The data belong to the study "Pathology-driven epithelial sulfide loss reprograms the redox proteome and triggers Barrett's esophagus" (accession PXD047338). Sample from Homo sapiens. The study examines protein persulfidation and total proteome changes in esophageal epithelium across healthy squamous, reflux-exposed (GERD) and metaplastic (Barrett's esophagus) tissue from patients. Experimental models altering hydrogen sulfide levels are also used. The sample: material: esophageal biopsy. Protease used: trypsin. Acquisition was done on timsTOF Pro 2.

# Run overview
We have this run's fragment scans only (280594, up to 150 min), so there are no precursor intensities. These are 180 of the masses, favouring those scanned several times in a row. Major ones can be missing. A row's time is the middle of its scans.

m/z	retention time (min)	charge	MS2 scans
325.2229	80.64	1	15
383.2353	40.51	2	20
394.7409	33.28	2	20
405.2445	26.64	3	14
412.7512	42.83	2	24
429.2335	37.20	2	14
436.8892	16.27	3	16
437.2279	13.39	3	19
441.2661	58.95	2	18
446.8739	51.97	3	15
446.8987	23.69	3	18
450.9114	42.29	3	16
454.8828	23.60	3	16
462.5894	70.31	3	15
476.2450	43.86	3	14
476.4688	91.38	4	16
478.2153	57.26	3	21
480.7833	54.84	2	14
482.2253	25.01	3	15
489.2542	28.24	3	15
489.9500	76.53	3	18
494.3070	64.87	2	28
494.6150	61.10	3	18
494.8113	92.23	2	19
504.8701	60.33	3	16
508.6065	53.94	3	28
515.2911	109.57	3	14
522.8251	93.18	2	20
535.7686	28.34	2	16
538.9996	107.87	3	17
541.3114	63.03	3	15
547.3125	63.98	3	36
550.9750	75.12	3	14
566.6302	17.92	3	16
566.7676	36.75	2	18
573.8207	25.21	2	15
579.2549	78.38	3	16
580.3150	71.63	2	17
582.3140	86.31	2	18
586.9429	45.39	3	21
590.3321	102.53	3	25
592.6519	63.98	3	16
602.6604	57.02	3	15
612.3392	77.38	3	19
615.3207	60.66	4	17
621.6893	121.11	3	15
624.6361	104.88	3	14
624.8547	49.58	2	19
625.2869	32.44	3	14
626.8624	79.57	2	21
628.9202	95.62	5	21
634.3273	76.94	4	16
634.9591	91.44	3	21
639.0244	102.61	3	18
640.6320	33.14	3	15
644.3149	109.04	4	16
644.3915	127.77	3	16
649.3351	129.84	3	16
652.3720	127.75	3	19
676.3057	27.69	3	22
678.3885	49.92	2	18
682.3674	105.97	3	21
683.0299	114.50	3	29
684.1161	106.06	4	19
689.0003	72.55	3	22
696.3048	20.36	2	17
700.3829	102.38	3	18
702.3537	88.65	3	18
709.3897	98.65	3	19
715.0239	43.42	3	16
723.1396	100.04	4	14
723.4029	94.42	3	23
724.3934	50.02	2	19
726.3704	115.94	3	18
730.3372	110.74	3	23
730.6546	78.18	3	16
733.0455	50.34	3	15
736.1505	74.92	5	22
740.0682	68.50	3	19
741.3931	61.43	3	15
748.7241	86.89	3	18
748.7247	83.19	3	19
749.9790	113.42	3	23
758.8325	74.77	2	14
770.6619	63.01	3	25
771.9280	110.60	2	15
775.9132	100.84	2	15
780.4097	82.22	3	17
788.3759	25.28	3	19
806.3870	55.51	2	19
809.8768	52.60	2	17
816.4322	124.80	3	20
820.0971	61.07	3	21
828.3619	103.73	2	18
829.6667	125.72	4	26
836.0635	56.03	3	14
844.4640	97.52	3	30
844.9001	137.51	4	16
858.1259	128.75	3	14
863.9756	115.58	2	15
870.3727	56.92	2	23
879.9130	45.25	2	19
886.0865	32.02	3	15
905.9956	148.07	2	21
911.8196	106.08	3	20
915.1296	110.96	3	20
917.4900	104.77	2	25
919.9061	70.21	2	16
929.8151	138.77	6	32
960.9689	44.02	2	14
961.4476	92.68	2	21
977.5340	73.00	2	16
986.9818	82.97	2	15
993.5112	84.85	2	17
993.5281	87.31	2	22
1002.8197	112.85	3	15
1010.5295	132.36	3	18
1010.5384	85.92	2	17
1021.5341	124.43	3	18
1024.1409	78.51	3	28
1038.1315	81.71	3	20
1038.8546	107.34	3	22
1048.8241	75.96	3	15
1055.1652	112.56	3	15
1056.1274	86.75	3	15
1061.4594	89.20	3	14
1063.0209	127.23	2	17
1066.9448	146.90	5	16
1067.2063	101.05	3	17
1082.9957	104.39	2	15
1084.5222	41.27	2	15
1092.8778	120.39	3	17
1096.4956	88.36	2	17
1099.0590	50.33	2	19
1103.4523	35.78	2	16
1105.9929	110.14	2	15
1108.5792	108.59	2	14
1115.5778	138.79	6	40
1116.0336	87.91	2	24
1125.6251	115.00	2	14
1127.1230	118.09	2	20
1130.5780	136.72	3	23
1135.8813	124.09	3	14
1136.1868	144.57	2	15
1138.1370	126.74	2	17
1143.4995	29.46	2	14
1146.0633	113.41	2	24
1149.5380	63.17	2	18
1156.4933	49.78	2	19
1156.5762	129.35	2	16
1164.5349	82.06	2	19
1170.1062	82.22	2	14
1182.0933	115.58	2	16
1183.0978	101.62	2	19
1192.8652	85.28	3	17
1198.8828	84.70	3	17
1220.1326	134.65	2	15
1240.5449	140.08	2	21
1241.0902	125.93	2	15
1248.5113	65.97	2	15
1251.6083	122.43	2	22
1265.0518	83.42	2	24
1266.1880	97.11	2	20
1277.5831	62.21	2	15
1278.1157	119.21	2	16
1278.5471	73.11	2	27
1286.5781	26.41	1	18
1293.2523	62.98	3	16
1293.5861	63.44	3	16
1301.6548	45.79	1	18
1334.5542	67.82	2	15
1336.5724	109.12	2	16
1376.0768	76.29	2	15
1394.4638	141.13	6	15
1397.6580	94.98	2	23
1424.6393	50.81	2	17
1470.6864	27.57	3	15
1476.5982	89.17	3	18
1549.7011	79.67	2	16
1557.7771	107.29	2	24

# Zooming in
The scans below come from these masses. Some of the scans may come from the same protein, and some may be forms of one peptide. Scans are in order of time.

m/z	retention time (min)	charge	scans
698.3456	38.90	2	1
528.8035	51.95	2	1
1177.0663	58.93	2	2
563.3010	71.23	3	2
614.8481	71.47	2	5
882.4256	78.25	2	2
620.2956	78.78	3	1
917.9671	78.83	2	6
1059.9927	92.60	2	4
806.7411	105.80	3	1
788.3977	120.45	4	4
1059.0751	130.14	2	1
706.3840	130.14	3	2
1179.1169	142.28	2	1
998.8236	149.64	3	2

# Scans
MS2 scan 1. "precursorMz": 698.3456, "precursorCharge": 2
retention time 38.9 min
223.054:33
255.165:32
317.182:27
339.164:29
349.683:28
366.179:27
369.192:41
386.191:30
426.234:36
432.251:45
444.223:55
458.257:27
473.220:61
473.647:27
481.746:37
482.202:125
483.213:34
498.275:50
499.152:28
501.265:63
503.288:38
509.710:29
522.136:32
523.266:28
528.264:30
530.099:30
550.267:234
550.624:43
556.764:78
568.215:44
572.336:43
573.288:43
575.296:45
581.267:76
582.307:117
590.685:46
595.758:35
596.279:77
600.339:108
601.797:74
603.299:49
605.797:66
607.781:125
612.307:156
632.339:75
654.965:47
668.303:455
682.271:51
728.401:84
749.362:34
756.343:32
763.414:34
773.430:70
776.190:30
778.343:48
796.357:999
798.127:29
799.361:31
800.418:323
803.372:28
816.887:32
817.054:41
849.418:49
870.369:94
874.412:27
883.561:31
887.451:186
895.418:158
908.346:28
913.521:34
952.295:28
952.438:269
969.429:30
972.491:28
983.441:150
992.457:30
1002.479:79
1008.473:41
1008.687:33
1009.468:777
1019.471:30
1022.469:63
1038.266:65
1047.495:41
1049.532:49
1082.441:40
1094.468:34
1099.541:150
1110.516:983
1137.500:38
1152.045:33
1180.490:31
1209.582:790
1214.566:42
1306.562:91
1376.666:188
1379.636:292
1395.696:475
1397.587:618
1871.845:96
Top candidate: SVVTGGVQSVM(diox)GSR [good]
Fragment annotation: 426.23 b5-H2O; 482.20 y4; 501.27 b6; 572.34 a7; 581.27 y5; 600.34 b7; 668.30 y6; 728.40 b8; 778.34 y7-H2O; 796.36 y7; 895.42 y8; 952.44 y9; 992.46 y10-NH3; 1009.47 y10; 1110.52 y11; 1209.58 y12

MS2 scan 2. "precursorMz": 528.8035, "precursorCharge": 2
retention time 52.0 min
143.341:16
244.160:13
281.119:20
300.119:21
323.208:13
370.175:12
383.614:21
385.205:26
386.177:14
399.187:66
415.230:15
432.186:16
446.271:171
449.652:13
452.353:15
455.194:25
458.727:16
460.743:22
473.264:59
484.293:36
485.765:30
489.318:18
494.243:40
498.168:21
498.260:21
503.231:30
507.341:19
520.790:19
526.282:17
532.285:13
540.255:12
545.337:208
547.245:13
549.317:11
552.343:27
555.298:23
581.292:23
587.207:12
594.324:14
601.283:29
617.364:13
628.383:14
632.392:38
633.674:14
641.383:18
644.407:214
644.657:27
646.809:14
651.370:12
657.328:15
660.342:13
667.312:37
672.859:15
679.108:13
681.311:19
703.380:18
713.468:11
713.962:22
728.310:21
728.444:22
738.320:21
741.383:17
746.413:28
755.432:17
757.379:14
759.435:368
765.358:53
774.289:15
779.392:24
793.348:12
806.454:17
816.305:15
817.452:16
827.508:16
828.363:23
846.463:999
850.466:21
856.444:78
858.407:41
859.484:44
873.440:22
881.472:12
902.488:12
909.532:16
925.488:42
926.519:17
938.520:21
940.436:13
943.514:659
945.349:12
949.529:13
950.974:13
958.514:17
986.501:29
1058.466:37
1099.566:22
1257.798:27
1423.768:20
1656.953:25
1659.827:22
Top candidate: LPSDVVTAVR [firm]
Fragment annotation: 300.12 PSD internal; 399.19 PSDV internal; 446.27 y4; 545.34 y5; 644.41 y6; 759.44 y7; 846.46 y8; 943.51 y9

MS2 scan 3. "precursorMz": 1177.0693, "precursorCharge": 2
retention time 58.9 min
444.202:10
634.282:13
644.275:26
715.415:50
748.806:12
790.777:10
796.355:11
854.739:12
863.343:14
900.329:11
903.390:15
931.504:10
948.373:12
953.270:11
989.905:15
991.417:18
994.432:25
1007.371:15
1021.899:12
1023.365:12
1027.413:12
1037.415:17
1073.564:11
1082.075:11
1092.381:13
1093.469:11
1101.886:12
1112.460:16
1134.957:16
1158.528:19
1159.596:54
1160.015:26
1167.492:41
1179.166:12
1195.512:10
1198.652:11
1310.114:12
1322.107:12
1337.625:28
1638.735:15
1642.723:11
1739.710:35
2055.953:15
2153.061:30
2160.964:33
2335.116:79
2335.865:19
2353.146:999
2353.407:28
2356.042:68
Top candidate: AESSSSISSSASLSAANTPTVGVSR [tentative]
Fragment annotation: 715.42 y7; 994.43 b11; 1159.60 y12; 1638.74 b18; 2153.06 y23; 2353.15 precursor

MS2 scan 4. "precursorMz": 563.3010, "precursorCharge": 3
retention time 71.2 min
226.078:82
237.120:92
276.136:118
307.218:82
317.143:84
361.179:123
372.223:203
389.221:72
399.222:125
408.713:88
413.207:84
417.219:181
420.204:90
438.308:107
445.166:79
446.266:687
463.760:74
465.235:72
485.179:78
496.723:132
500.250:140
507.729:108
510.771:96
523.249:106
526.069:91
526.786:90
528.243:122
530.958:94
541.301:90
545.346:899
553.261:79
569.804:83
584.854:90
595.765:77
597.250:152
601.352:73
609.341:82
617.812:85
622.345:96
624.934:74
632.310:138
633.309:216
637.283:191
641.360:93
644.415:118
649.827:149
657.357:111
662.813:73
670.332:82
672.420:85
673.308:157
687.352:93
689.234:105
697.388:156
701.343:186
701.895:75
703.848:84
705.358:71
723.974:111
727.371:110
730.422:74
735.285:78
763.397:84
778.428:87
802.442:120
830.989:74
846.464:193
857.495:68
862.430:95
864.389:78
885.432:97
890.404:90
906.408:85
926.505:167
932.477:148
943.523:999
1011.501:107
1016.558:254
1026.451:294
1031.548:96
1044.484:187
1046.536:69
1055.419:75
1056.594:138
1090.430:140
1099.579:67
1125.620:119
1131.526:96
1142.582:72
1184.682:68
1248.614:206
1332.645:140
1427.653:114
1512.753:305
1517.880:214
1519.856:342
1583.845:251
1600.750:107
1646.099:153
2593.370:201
Compared with scan 2, this peptide measures about 631.29 Da heavier. The peaks in common include that scan's y4, y5, y6, y8 and y9.
Top candidate: NELM(ox)KLPSDVVTAVR [firm]
Fragment annotation: 226.08 b2-H2O; 389.22 LM(ox)K internal; 413.21 b7-NH3++; 446.27 y4; 465.24 b8++; 545.35 y5; 632.31 b5; 644.42 y6; 657.36 y12-H2O++; 727.37 b6-H2O; 778.43 y14-H2O++; 846.46 y8; 926.51 y9-NH3; 943.52 y9; 1044.48 b9; 1056.59 y10; 1184.68 y11

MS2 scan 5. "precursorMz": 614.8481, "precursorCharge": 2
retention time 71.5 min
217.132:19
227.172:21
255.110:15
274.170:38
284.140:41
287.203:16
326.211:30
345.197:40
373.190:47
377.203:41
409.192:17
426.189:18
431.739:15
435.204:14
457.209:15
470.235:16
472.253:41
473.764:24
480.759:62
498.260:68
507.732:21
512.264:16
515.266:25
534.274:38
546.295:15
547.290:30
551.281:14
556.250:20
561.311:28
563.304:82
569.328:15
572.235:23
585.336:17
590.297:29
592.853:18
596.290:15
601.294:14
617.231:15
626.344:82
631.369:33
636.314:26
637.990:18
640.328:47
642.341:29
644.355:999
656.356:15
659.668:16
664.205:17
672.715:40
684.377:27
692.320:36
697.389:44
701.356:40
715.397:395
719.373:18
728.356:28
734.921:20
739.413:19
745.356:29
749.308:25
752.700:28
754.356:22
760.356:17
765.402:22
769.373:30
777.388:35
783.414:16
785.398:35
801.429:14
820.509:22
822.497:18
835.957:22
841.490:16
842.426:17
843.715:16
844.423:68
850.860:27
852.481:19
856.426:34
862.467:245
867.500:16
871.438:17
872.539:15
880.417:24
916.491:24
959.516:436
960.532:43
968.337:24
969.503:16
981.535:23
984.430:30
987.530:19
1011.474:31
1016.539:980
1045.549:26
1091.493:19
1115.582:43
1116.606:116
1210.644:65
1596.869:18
Top candidate: LVGPFAPGITEK [firm]
Fragment annotation: 377.20 y3; 431.74 y8++; 585.34 b6; 626.34 y6-H2O; 644.36 y6; 697.39 y7-H2O; 715.40 y7; 739.41 b8; 862.47 y8; 959.52 y9; 1016.54 y10

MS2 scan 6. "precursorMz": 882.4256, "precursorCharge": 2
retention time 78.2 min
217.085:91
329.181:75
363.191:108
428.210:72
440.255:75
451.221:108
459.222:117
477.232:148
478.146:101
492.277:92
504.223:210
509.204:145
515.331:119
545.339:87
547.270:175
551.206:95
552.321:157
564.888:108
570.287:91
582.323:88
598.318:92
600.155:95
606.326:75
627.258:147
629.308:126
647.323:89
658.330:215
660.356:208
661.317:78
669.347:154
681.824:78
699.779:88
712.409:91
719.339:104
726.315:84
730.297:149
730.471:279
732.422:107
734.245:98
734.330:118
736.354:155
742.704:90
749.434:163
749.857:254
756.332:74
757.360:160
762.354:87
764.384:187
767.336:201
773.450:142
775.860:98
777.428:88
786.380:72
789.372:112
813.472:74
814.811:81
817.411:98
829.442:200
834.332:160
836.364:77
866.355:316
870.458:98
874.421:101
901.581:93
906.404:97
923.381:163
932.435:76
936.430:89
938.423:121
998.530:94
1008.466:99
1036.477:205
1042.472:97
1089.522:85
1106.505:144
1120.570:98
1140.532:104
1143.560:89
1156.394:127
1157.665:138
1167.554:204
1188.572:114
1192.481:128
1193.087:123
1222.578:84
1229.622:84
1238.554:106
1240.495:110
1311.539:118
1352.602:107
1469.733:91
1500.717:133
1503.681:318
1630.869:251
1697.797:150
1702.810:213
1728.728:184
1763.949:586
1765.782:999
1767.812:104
Top candidate: SGLEELVLSEM(ox)NSPSR [speculative]
Fragment annotation: 629.31 b6; 836.36 y7; 923.38 y8; 1036.48 y9

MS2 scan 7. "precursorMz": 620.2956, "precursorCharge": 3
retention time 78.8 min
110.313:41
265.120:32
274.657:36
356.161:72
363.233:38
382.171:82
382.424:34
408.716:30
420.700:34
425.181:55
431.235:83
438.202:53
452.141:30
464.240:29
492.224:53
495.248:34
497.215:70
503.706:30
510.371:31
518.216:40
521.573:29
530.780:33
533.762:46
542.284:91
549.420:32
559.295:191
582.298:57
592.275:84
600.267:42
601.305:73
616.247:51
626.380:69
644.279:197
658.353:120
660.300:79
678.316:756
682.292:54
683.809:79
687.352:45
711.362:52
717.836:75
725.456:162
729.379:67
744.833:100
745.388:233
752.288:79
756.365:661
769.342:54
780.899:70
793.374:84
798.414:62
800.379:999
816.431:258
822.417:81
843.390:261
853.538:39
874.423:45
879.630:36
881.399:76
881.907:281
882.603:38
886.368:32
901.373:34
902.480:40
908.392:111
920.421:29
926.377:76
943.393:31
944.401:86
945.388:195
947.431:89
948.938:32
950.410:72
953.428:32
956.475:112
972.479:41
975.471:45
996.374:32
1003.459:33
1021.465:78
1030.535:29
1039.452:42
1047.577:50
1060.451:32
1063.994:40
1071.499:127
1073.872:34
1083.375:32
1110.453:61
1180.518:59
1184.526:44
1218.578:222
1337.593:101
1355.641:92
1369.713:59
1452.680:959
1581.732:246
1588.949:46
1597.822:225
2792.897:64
Top candidate: IATSLDGFDVASVQQQR plus an aluminium ion in place of three protons (+23.958 Da), site not determined [tentative]
Fragment annotation: 408.72 y7++; 431.24 y3; 559.30 y4; 658.35 y5; 682.29 b7; 745.39 y6; 798.41 y7-H2O; 816.43 y7; 926.38 b9-H2O; 944.40 b9; 1030.54 y9

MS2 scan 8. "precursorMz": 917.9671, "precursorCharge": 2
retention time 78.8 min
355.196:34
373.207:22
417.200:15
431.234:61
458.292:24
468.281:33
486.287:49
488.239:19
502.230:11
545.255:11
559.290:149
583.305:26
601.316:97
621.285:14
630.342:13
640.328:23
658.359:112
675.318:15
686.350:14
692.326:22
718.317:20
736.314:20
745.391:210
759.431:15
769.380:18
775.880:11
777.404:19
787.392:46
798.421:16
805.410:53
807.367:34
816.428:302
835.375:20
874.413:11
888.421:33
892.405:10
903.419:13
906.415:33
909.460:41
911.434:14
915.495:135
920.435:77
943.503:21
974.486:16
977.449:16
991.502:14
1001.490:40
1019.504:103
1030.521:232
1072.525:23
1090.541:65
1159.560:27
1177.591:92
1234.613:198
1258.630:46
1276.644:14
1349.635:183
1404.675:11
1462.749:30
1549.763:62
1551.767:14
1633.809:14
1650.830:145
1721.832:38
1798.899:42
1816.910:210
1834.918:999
Top candidate: IATSLDGFDVASVQQQR [firm]
Fragment annotation: 355.20 b4-H2O; 373.21 b4; 431.23 y3; 458.29 a5; 468.28 b5-H2O; 486.29 b5; 559.29 y4; 583.31 b6-H2O; 601.32 b6; 640.33 b7-H2O; 658.36 y5; 675.32 y12++; 745.39 y6; 787.39 b8-H2O; 798.42 y7-H2O; 805.41 b8; 816.43 y7; 909.46 precursor-NH3++; 915.50 y8; 920.44 b9; 991.50 a10; 1001.49 b10-H2O; 1019.50 b10; 1030.52 y9; 1072.53 b11-H2O; 1090.54 b11; 1159.56 b12-H2O; 1177.59 b12; 1234.61 y11; 1258.63 b13-H2O; 1276.64 b13; 1349.64 y12; 1404.68 b14; 1462.75 y13; 1549.76 y14; 1633.81 y15-NH3; 1650.83 y15; 1721.83 y16; 1834.92 precursor

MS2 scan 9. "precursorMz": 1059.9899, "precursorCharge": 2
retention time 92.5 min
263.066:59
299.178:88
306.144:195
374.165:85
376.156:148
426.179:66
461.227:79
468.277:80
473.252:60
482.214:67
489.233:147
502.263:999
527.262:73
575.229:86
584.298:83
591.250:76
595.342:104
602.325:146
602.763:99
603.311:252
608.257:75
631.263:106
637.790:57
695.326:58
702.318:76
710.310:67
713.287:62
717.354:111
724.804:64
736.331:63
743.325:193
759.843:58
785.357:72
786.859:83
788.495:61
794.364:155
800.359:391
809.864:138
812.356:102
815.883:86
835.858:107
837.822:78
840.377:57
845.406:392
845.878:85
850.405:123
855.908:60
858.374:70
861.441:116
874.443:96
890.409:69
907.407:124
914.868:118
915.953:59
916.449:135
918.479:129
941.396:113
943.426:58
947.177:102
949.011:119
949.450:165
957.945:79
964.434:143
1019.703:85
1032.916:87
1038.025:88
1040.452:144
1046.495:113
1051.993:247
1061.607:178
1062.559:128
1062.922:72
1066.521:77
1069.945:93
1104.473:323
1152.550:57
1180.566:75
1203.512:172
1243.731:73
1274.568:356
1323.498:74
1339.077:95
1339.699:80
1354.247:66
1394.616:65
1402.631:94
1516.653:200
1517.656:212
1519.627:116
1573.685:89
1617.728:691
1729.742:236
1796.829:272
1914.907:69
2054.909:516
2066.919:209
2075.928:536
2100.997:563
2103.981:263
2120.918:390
Top candidate: EALDHM(ox)VEYVAQNTPVTW [good]
Fragment annotation: 306.14 y2; 502.26 y4; 603.31 y5; 637.79 b11++; 713.29 b6; 717.35 y6; 794.36 b7-H2O; 800.36 b14-H2O++; 812.36 b7; 845.41 y7; 907.41 b16++; 916.45 y8; 941.40 b8; 949.45 b17-NH3++; 957.95 b17++; 1104.47 b9; 1203.51 b10; 1274.57 b11; 1402.63 b12; 1516.65 b13; 1517.66 b13 M+1; 1617.73 b14; 1796.83 b16-NH3; 1914.91 b17

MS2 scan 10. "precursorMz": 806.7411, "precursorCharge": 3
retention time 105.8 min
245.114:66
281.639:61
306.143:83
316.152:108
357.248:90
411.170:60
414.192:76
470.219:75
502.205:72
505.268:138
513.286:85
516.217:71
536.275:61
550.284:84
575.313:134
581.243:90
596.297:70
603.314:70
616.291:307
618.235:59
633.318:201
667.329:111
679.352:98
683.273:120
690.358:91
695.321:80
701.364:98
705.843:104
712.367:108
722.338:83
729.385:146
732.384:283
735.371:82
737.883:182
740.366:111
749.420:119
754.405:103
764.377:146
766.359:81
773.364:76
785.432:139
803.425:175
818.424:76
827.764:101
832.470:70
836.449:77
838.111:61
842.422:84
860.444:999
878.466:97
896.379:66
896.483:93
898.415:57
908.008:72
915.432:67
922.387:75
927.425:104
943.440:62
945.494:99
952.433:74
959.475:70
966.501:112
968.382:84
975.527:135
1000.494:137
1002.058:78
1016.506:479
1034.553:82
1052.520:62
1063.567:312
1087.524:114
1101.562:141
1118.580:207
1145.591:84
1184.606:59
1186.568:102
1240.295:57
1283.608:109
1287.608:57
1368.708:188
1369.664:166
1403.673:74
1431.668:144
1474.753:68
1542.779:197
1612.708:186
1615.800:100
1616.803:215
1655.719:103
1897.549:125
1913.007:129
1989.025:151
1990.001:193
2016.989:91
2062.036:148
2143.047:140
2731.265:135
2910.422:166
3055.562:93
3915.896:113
Top candidate: DTVATQLSEAVDATRGAVQSGVDK [good]
Fragment annotation: 245.11 y2-NH3; 316.15 b3; 470.22 b5-H2O; 505.27 y5; 616.29 b6; 633.32 y6; 729.39 b7; 732.38 y7; 803.43 y8; 842.42 y9-H2O; 860.44 y9; 927.43 b9-H2O; 1016.51 b10; 1101.56 y22++; 1283.61 b13-H2O; 1615.80 b16; 1913.01 y19-H2O

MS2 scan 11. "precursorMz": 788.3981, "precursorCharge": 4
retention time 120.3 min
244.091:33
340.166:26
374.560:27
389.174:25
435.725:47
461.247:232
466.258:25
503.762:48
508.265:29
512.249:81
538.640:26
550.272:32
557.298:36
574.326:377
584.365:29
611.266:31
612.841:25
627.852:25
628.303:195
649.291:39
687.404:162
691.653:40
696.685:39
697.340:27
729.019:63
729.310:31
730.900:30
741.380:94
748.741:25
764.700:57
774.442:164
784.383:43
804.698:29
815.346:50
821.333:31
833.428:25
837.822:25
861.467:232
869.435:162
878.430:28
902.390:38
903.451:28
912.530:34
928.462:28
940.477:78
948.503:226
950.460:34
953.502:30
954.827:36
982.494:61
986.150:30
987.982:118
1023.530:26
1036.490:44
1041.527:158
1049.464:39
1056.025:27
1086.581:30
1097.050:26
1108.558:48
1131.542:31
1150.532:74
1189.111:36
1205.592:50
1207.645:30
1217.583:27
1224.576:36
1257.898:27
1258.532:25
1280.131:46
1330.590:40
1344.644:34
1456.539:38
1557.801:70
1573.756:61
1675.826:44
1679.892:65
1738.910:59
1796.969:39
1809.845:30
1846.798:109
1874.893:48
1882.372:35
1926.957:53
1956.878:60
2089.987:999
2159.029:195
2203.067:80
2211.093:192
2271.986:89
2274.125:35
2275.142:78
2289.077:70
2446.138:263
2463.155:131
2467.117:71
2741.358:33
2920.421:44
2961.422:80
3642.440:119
Top candidate: RQVEDLQATFSSIHSFQDLSSSILAQSR [firm]
Fragment annotation: 244.09 QD internal; 461.25 y4; 557.30 y5-NH3; 574.33 y5; 611.27 b5-NH3; 628.30 b5; 687.40 y6; 697.34 b18+++; 741.38 b6; 774.44 y7; 861.47 y8; 869.44 b7; 940.48 b8; 948.50 y9; 987.98 b17++; 1036.49 b18-H2O++; 1041.53 b9; 1097.05 y20-H2O++; 1205.59 y22++; 1280.13 b23-H2O++; 1344.64 b12-H2O; 1675.83 y15; 2089.99 b18; 2203.07 b19; 2211.09 y20; 2446.14 b22-H2O

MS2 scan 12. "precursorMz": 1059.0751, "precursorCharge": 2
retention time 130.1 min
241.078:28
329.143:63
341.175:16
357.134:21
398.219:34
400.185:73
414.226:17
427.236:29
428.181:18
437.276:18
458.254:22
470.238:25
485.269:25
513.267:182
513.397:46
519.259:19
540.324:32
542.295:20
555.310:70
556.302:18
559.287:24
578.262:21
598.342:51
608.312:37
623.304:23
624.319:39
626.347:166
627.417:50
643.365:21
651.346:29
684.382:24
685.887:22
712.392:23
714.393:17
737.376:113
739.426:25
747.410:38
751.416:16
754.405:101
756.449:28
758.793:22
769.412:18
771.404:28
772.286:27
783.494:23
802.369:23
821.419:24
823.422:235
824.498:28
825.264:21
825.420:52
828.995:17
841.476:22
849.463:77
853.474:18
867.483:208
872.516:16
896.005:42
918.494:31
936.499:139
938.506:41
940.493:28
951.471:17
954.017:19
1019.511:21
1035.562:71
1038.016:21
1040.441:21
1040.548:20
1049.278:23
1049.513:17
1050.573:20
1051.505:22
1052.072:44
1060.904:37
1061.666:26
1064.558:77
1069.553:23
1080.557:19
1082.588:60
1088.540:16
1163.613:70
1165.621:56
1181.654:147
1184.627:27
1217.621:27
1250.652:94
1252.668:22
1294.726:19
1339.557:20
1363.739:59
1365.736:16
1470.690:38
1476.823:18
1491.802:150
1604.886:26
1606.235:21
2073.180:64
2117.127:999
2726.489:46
Top candidate: AQEALLQLSQVLSLM(ox)ETVK [firm]
Fragment annotation: 329.14 b3; 400.19 b4; 458.25 y4-H2O; 485.27 a5; 513.27 b5; 623.30 y5; 626.35 b6; 737.38 b7-NH3; 754.41 b7; 823.42 y7; 849.46 b8-H2O; 867.48 b8; 918.49 y8-H2O; 936.50 y8; 1035.56 y9; 1050.57 precursor-NH3++; 1064.56 b10-H2O; 1082.59 b10; 1163.61 y10; 1181.65 b11; 1250.65 y11; 1294.73 b12; 1363.74 y12; 1476.82 b14-H2O; 1491.80 y13; 1604.89 y14; 2117.13 precursor

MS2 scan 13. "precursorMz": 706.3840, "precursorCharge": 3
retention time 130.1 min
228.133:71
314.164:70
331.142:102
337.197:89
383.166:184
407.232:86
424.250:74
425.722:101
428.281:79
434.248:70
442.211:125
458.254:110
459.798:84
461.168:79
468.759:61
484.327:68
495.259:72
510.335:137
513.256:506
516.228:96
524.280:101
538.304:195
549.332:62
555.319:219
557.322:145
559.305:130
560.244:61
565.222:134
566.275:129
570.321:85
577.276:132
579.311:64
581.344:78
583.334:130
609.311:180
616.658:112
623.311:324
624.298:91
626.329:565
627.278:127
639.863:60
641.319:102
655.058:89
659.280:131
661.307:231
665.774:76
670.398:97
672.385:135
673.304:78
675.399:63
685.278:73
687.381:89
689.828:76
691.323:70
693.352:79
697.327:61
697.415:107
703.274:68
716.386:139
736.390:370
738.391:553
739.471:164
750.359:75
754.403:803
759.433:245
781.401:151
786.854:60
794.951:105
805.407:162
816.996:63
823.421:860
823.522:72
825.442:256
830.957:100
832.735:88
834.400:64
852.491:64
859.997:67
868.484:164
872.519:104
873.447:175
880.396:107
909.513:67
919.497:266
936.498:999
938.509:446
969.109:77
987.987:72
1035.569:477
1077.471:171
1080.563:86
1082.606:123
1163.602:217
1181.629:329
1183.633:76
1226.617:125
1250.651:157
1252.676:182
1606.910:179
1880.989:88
Same neutral mass as scan 12, at another charge and at about the same time. Recurring here: that scan's b5, b7, b11, y5, y7, y8, y9 and y11.
Top candidate: AQEALLQLSQVLSLM(ox)ETVK [good]
Fragment annotation: 458.25 y4-H2O; 468.76 y8++; 495.26 b5-H2O; 513.26 b5; 559.31 y5-CH4SO; 609.31 b6-NH3; 623.31 y5; 672.39 y6-CH4SO; 736.39 y6; 754.40 b7; 805.41 y7-H2O; 823.42 y7; 919.50 y8-NH3; 936.50 y8; 1035.57 y9; 1181.63 b11; 1250.65 y11

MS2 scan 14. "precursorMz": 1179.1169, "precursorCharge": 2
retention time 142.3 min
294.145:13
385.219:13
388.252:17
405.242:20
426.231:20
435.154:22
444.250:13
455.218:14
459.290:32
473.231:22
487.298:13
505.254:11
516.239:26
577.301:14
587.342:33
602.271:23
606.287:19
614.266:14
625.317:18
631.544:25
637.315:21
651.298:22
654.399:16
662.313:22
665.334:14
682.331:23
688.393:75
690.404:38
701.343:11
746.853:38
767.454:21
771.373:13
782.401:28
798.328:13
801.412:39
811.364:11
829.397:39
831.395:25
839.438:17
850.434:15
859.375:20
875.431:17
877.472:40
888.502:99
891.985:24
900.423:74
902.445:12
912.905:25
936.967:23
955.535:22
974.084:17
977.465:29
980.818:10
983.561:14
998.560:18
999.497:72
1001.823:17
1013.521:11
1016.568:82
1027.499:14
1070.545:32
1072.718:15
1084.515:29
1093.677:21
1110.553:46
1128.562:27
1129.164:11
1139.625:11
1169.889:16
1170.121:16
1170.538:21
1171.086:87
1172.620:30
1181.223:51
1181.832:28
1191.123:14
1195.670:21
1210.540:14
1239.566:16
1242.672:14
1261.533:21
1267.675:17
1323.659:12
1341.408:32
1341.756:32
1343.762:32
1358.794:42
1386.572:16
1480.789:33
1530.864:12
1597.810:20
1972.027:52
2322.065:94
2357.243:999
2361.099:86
Top candidate: EEVAGTLEAVQTIQSITQALQK [good]
Fragment annotation: 388.25 y3; 459.29 y4; 587.34 y5; 682.33 b7-H2O; 688.39 y6; 811.36 b8-H2O; 829.40 b8; 877.47 y16-NH3++; 888.50 y8; 900.42 b9; 998.56 y9-H2O; 999.50 b10; 1016.57 y9; 1170.12 precursor-H2O++; 1323.66 b13-H2O; 2357.24 precursor

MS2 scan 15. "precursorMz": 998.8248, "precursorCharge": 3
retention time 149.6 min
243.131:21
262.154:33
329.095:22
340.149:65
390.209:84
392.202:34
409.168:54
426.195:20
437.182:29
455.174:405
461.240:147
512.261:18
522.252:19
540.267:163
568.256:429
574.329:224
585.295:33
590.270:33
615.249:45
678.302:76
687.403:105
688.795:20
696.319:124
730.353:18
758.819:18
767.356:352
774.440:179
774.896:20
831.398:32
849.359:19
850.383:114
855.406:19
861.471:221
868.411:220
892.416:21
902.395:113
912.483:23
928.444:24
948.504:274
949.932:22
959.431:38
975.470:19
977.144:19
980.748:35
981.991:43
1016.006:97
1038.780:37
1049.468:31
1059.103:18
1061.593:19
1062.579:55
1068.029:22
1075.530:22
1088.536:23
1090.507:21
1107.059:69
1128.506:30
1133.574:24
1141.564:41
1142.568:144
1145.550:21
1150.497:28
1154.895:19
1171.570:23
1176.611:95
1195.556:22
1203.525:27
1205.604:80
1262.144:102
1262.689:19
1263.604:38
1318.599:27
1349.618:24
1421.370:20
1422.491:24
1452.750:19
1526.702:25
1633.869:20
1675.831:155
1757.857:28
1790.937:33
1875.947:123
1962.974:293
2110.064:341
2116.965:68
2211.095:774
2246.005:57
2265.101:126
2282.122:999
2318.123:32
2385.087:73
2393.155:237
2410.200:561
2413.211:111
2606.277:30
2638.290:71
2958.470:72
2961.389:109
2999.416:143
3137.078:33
Relative to scan 11, this peptide measures about 156.11 Da lighter. The peaks in common include that scan's y5, y6, y7, y8, y9, y15, y20 and y22++.
Top candidate: QVEDLQATFSSIHSFQDLSSSILAQSR [firm]
Fragment annotation: 262.15 y2; 340.15 b3-NH3; 390.21 y3; 455.17 b4-NH3; 461.24 y4; 568.26 b5-NH3; 574.33 y5; 585.30 b5; 687.40 y6; 696.32 b6-NH3; 767.36 b7-NH3; 774.44 y7; 861.47 y8; 868.41 b8-NH3; 948.50 y9; 981.99 y18++; 1061.59 y10; 1141.56 y21++; 1145.55 b21-H2O++; 1176.61 y11; 1205.60 y22++; 1262.14 y23++; 1526.70 b14-NH3; 1675.83 y15; 1875.95 y17; 1962.97 y18; 2110.06 y19; 2116.97 b19-NH3; 2211.10 y20; 2265.10 y21-NH3; 2282.12 y21; 2393.16 y22-NH3; 2410.20 y22; 2638.29 y24

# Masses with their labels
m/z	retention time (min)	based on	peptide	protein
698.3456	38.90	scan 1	SVVTGGVQSVM(diox)GSR	PLIN3
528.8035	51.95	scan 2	LPSDVVTAVR	OAT
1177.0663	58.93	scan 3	AESSSSISSSASLSAANTPTVGVSR (uncertain)	FCHO2, if the peptide is right
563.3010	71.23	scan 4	NELM(ox)KLPSDVVTAVR	OAT
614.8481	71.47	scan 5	LVGPFAPGITEK	PLIN3
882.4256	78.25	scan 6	SGLEELVLSEM(ox)NSPSR (only a guess)	GRIPAP1, if the peptide is right
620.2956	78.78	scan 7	IATSLDGFDVASVQQQR with an aluminium ion in place of three protons (+23.958 Da); the site is not settled (only a guess)	PLIN3, if the peptide is right
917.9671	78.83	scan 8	IATSLDGFDVASVQQQR	PLIN3
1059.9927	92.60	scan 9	EALDHM(ox)VEYVAQNTPVTW	PLIN3
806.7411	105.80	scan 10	DTVATQLSEAVDATRGAVQSGVDK	PLIN3
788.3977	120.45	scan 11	RQVEDLQATFSSIHSFQDLSSSILAQSR	PLIN3
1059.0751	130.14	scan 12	AQEALLQLSQVLSLM(ox)ETVK	PLIN3
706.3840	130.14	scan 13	AQEALLQLSQVLSLM(ox)ETVK	PLIN3
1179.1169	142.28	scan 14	EEVAGTLEAVQTIQSITQALQK	FCHO2
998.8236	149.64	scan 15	QVEDLQATFSSIHSFQDLSSSILAQSR	PLIN3

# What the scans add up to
- Scans 1, 5, 8, 9, 10, 11, 12, 13 and 15: 8 peptides of Perilipin-3 (PLIN3, O60664). These scans cover residues 141-164, 167-180, 214-230, 265-283, 364-391 and 399-428 of its 434 residues. Scan 7 may belong here too.
- Scans 2 and 4: 2 peptides of Ornithine aminotransferase, mitochondrial (OAT, P04181). These scans cover residues 358-372 of its 439 residues.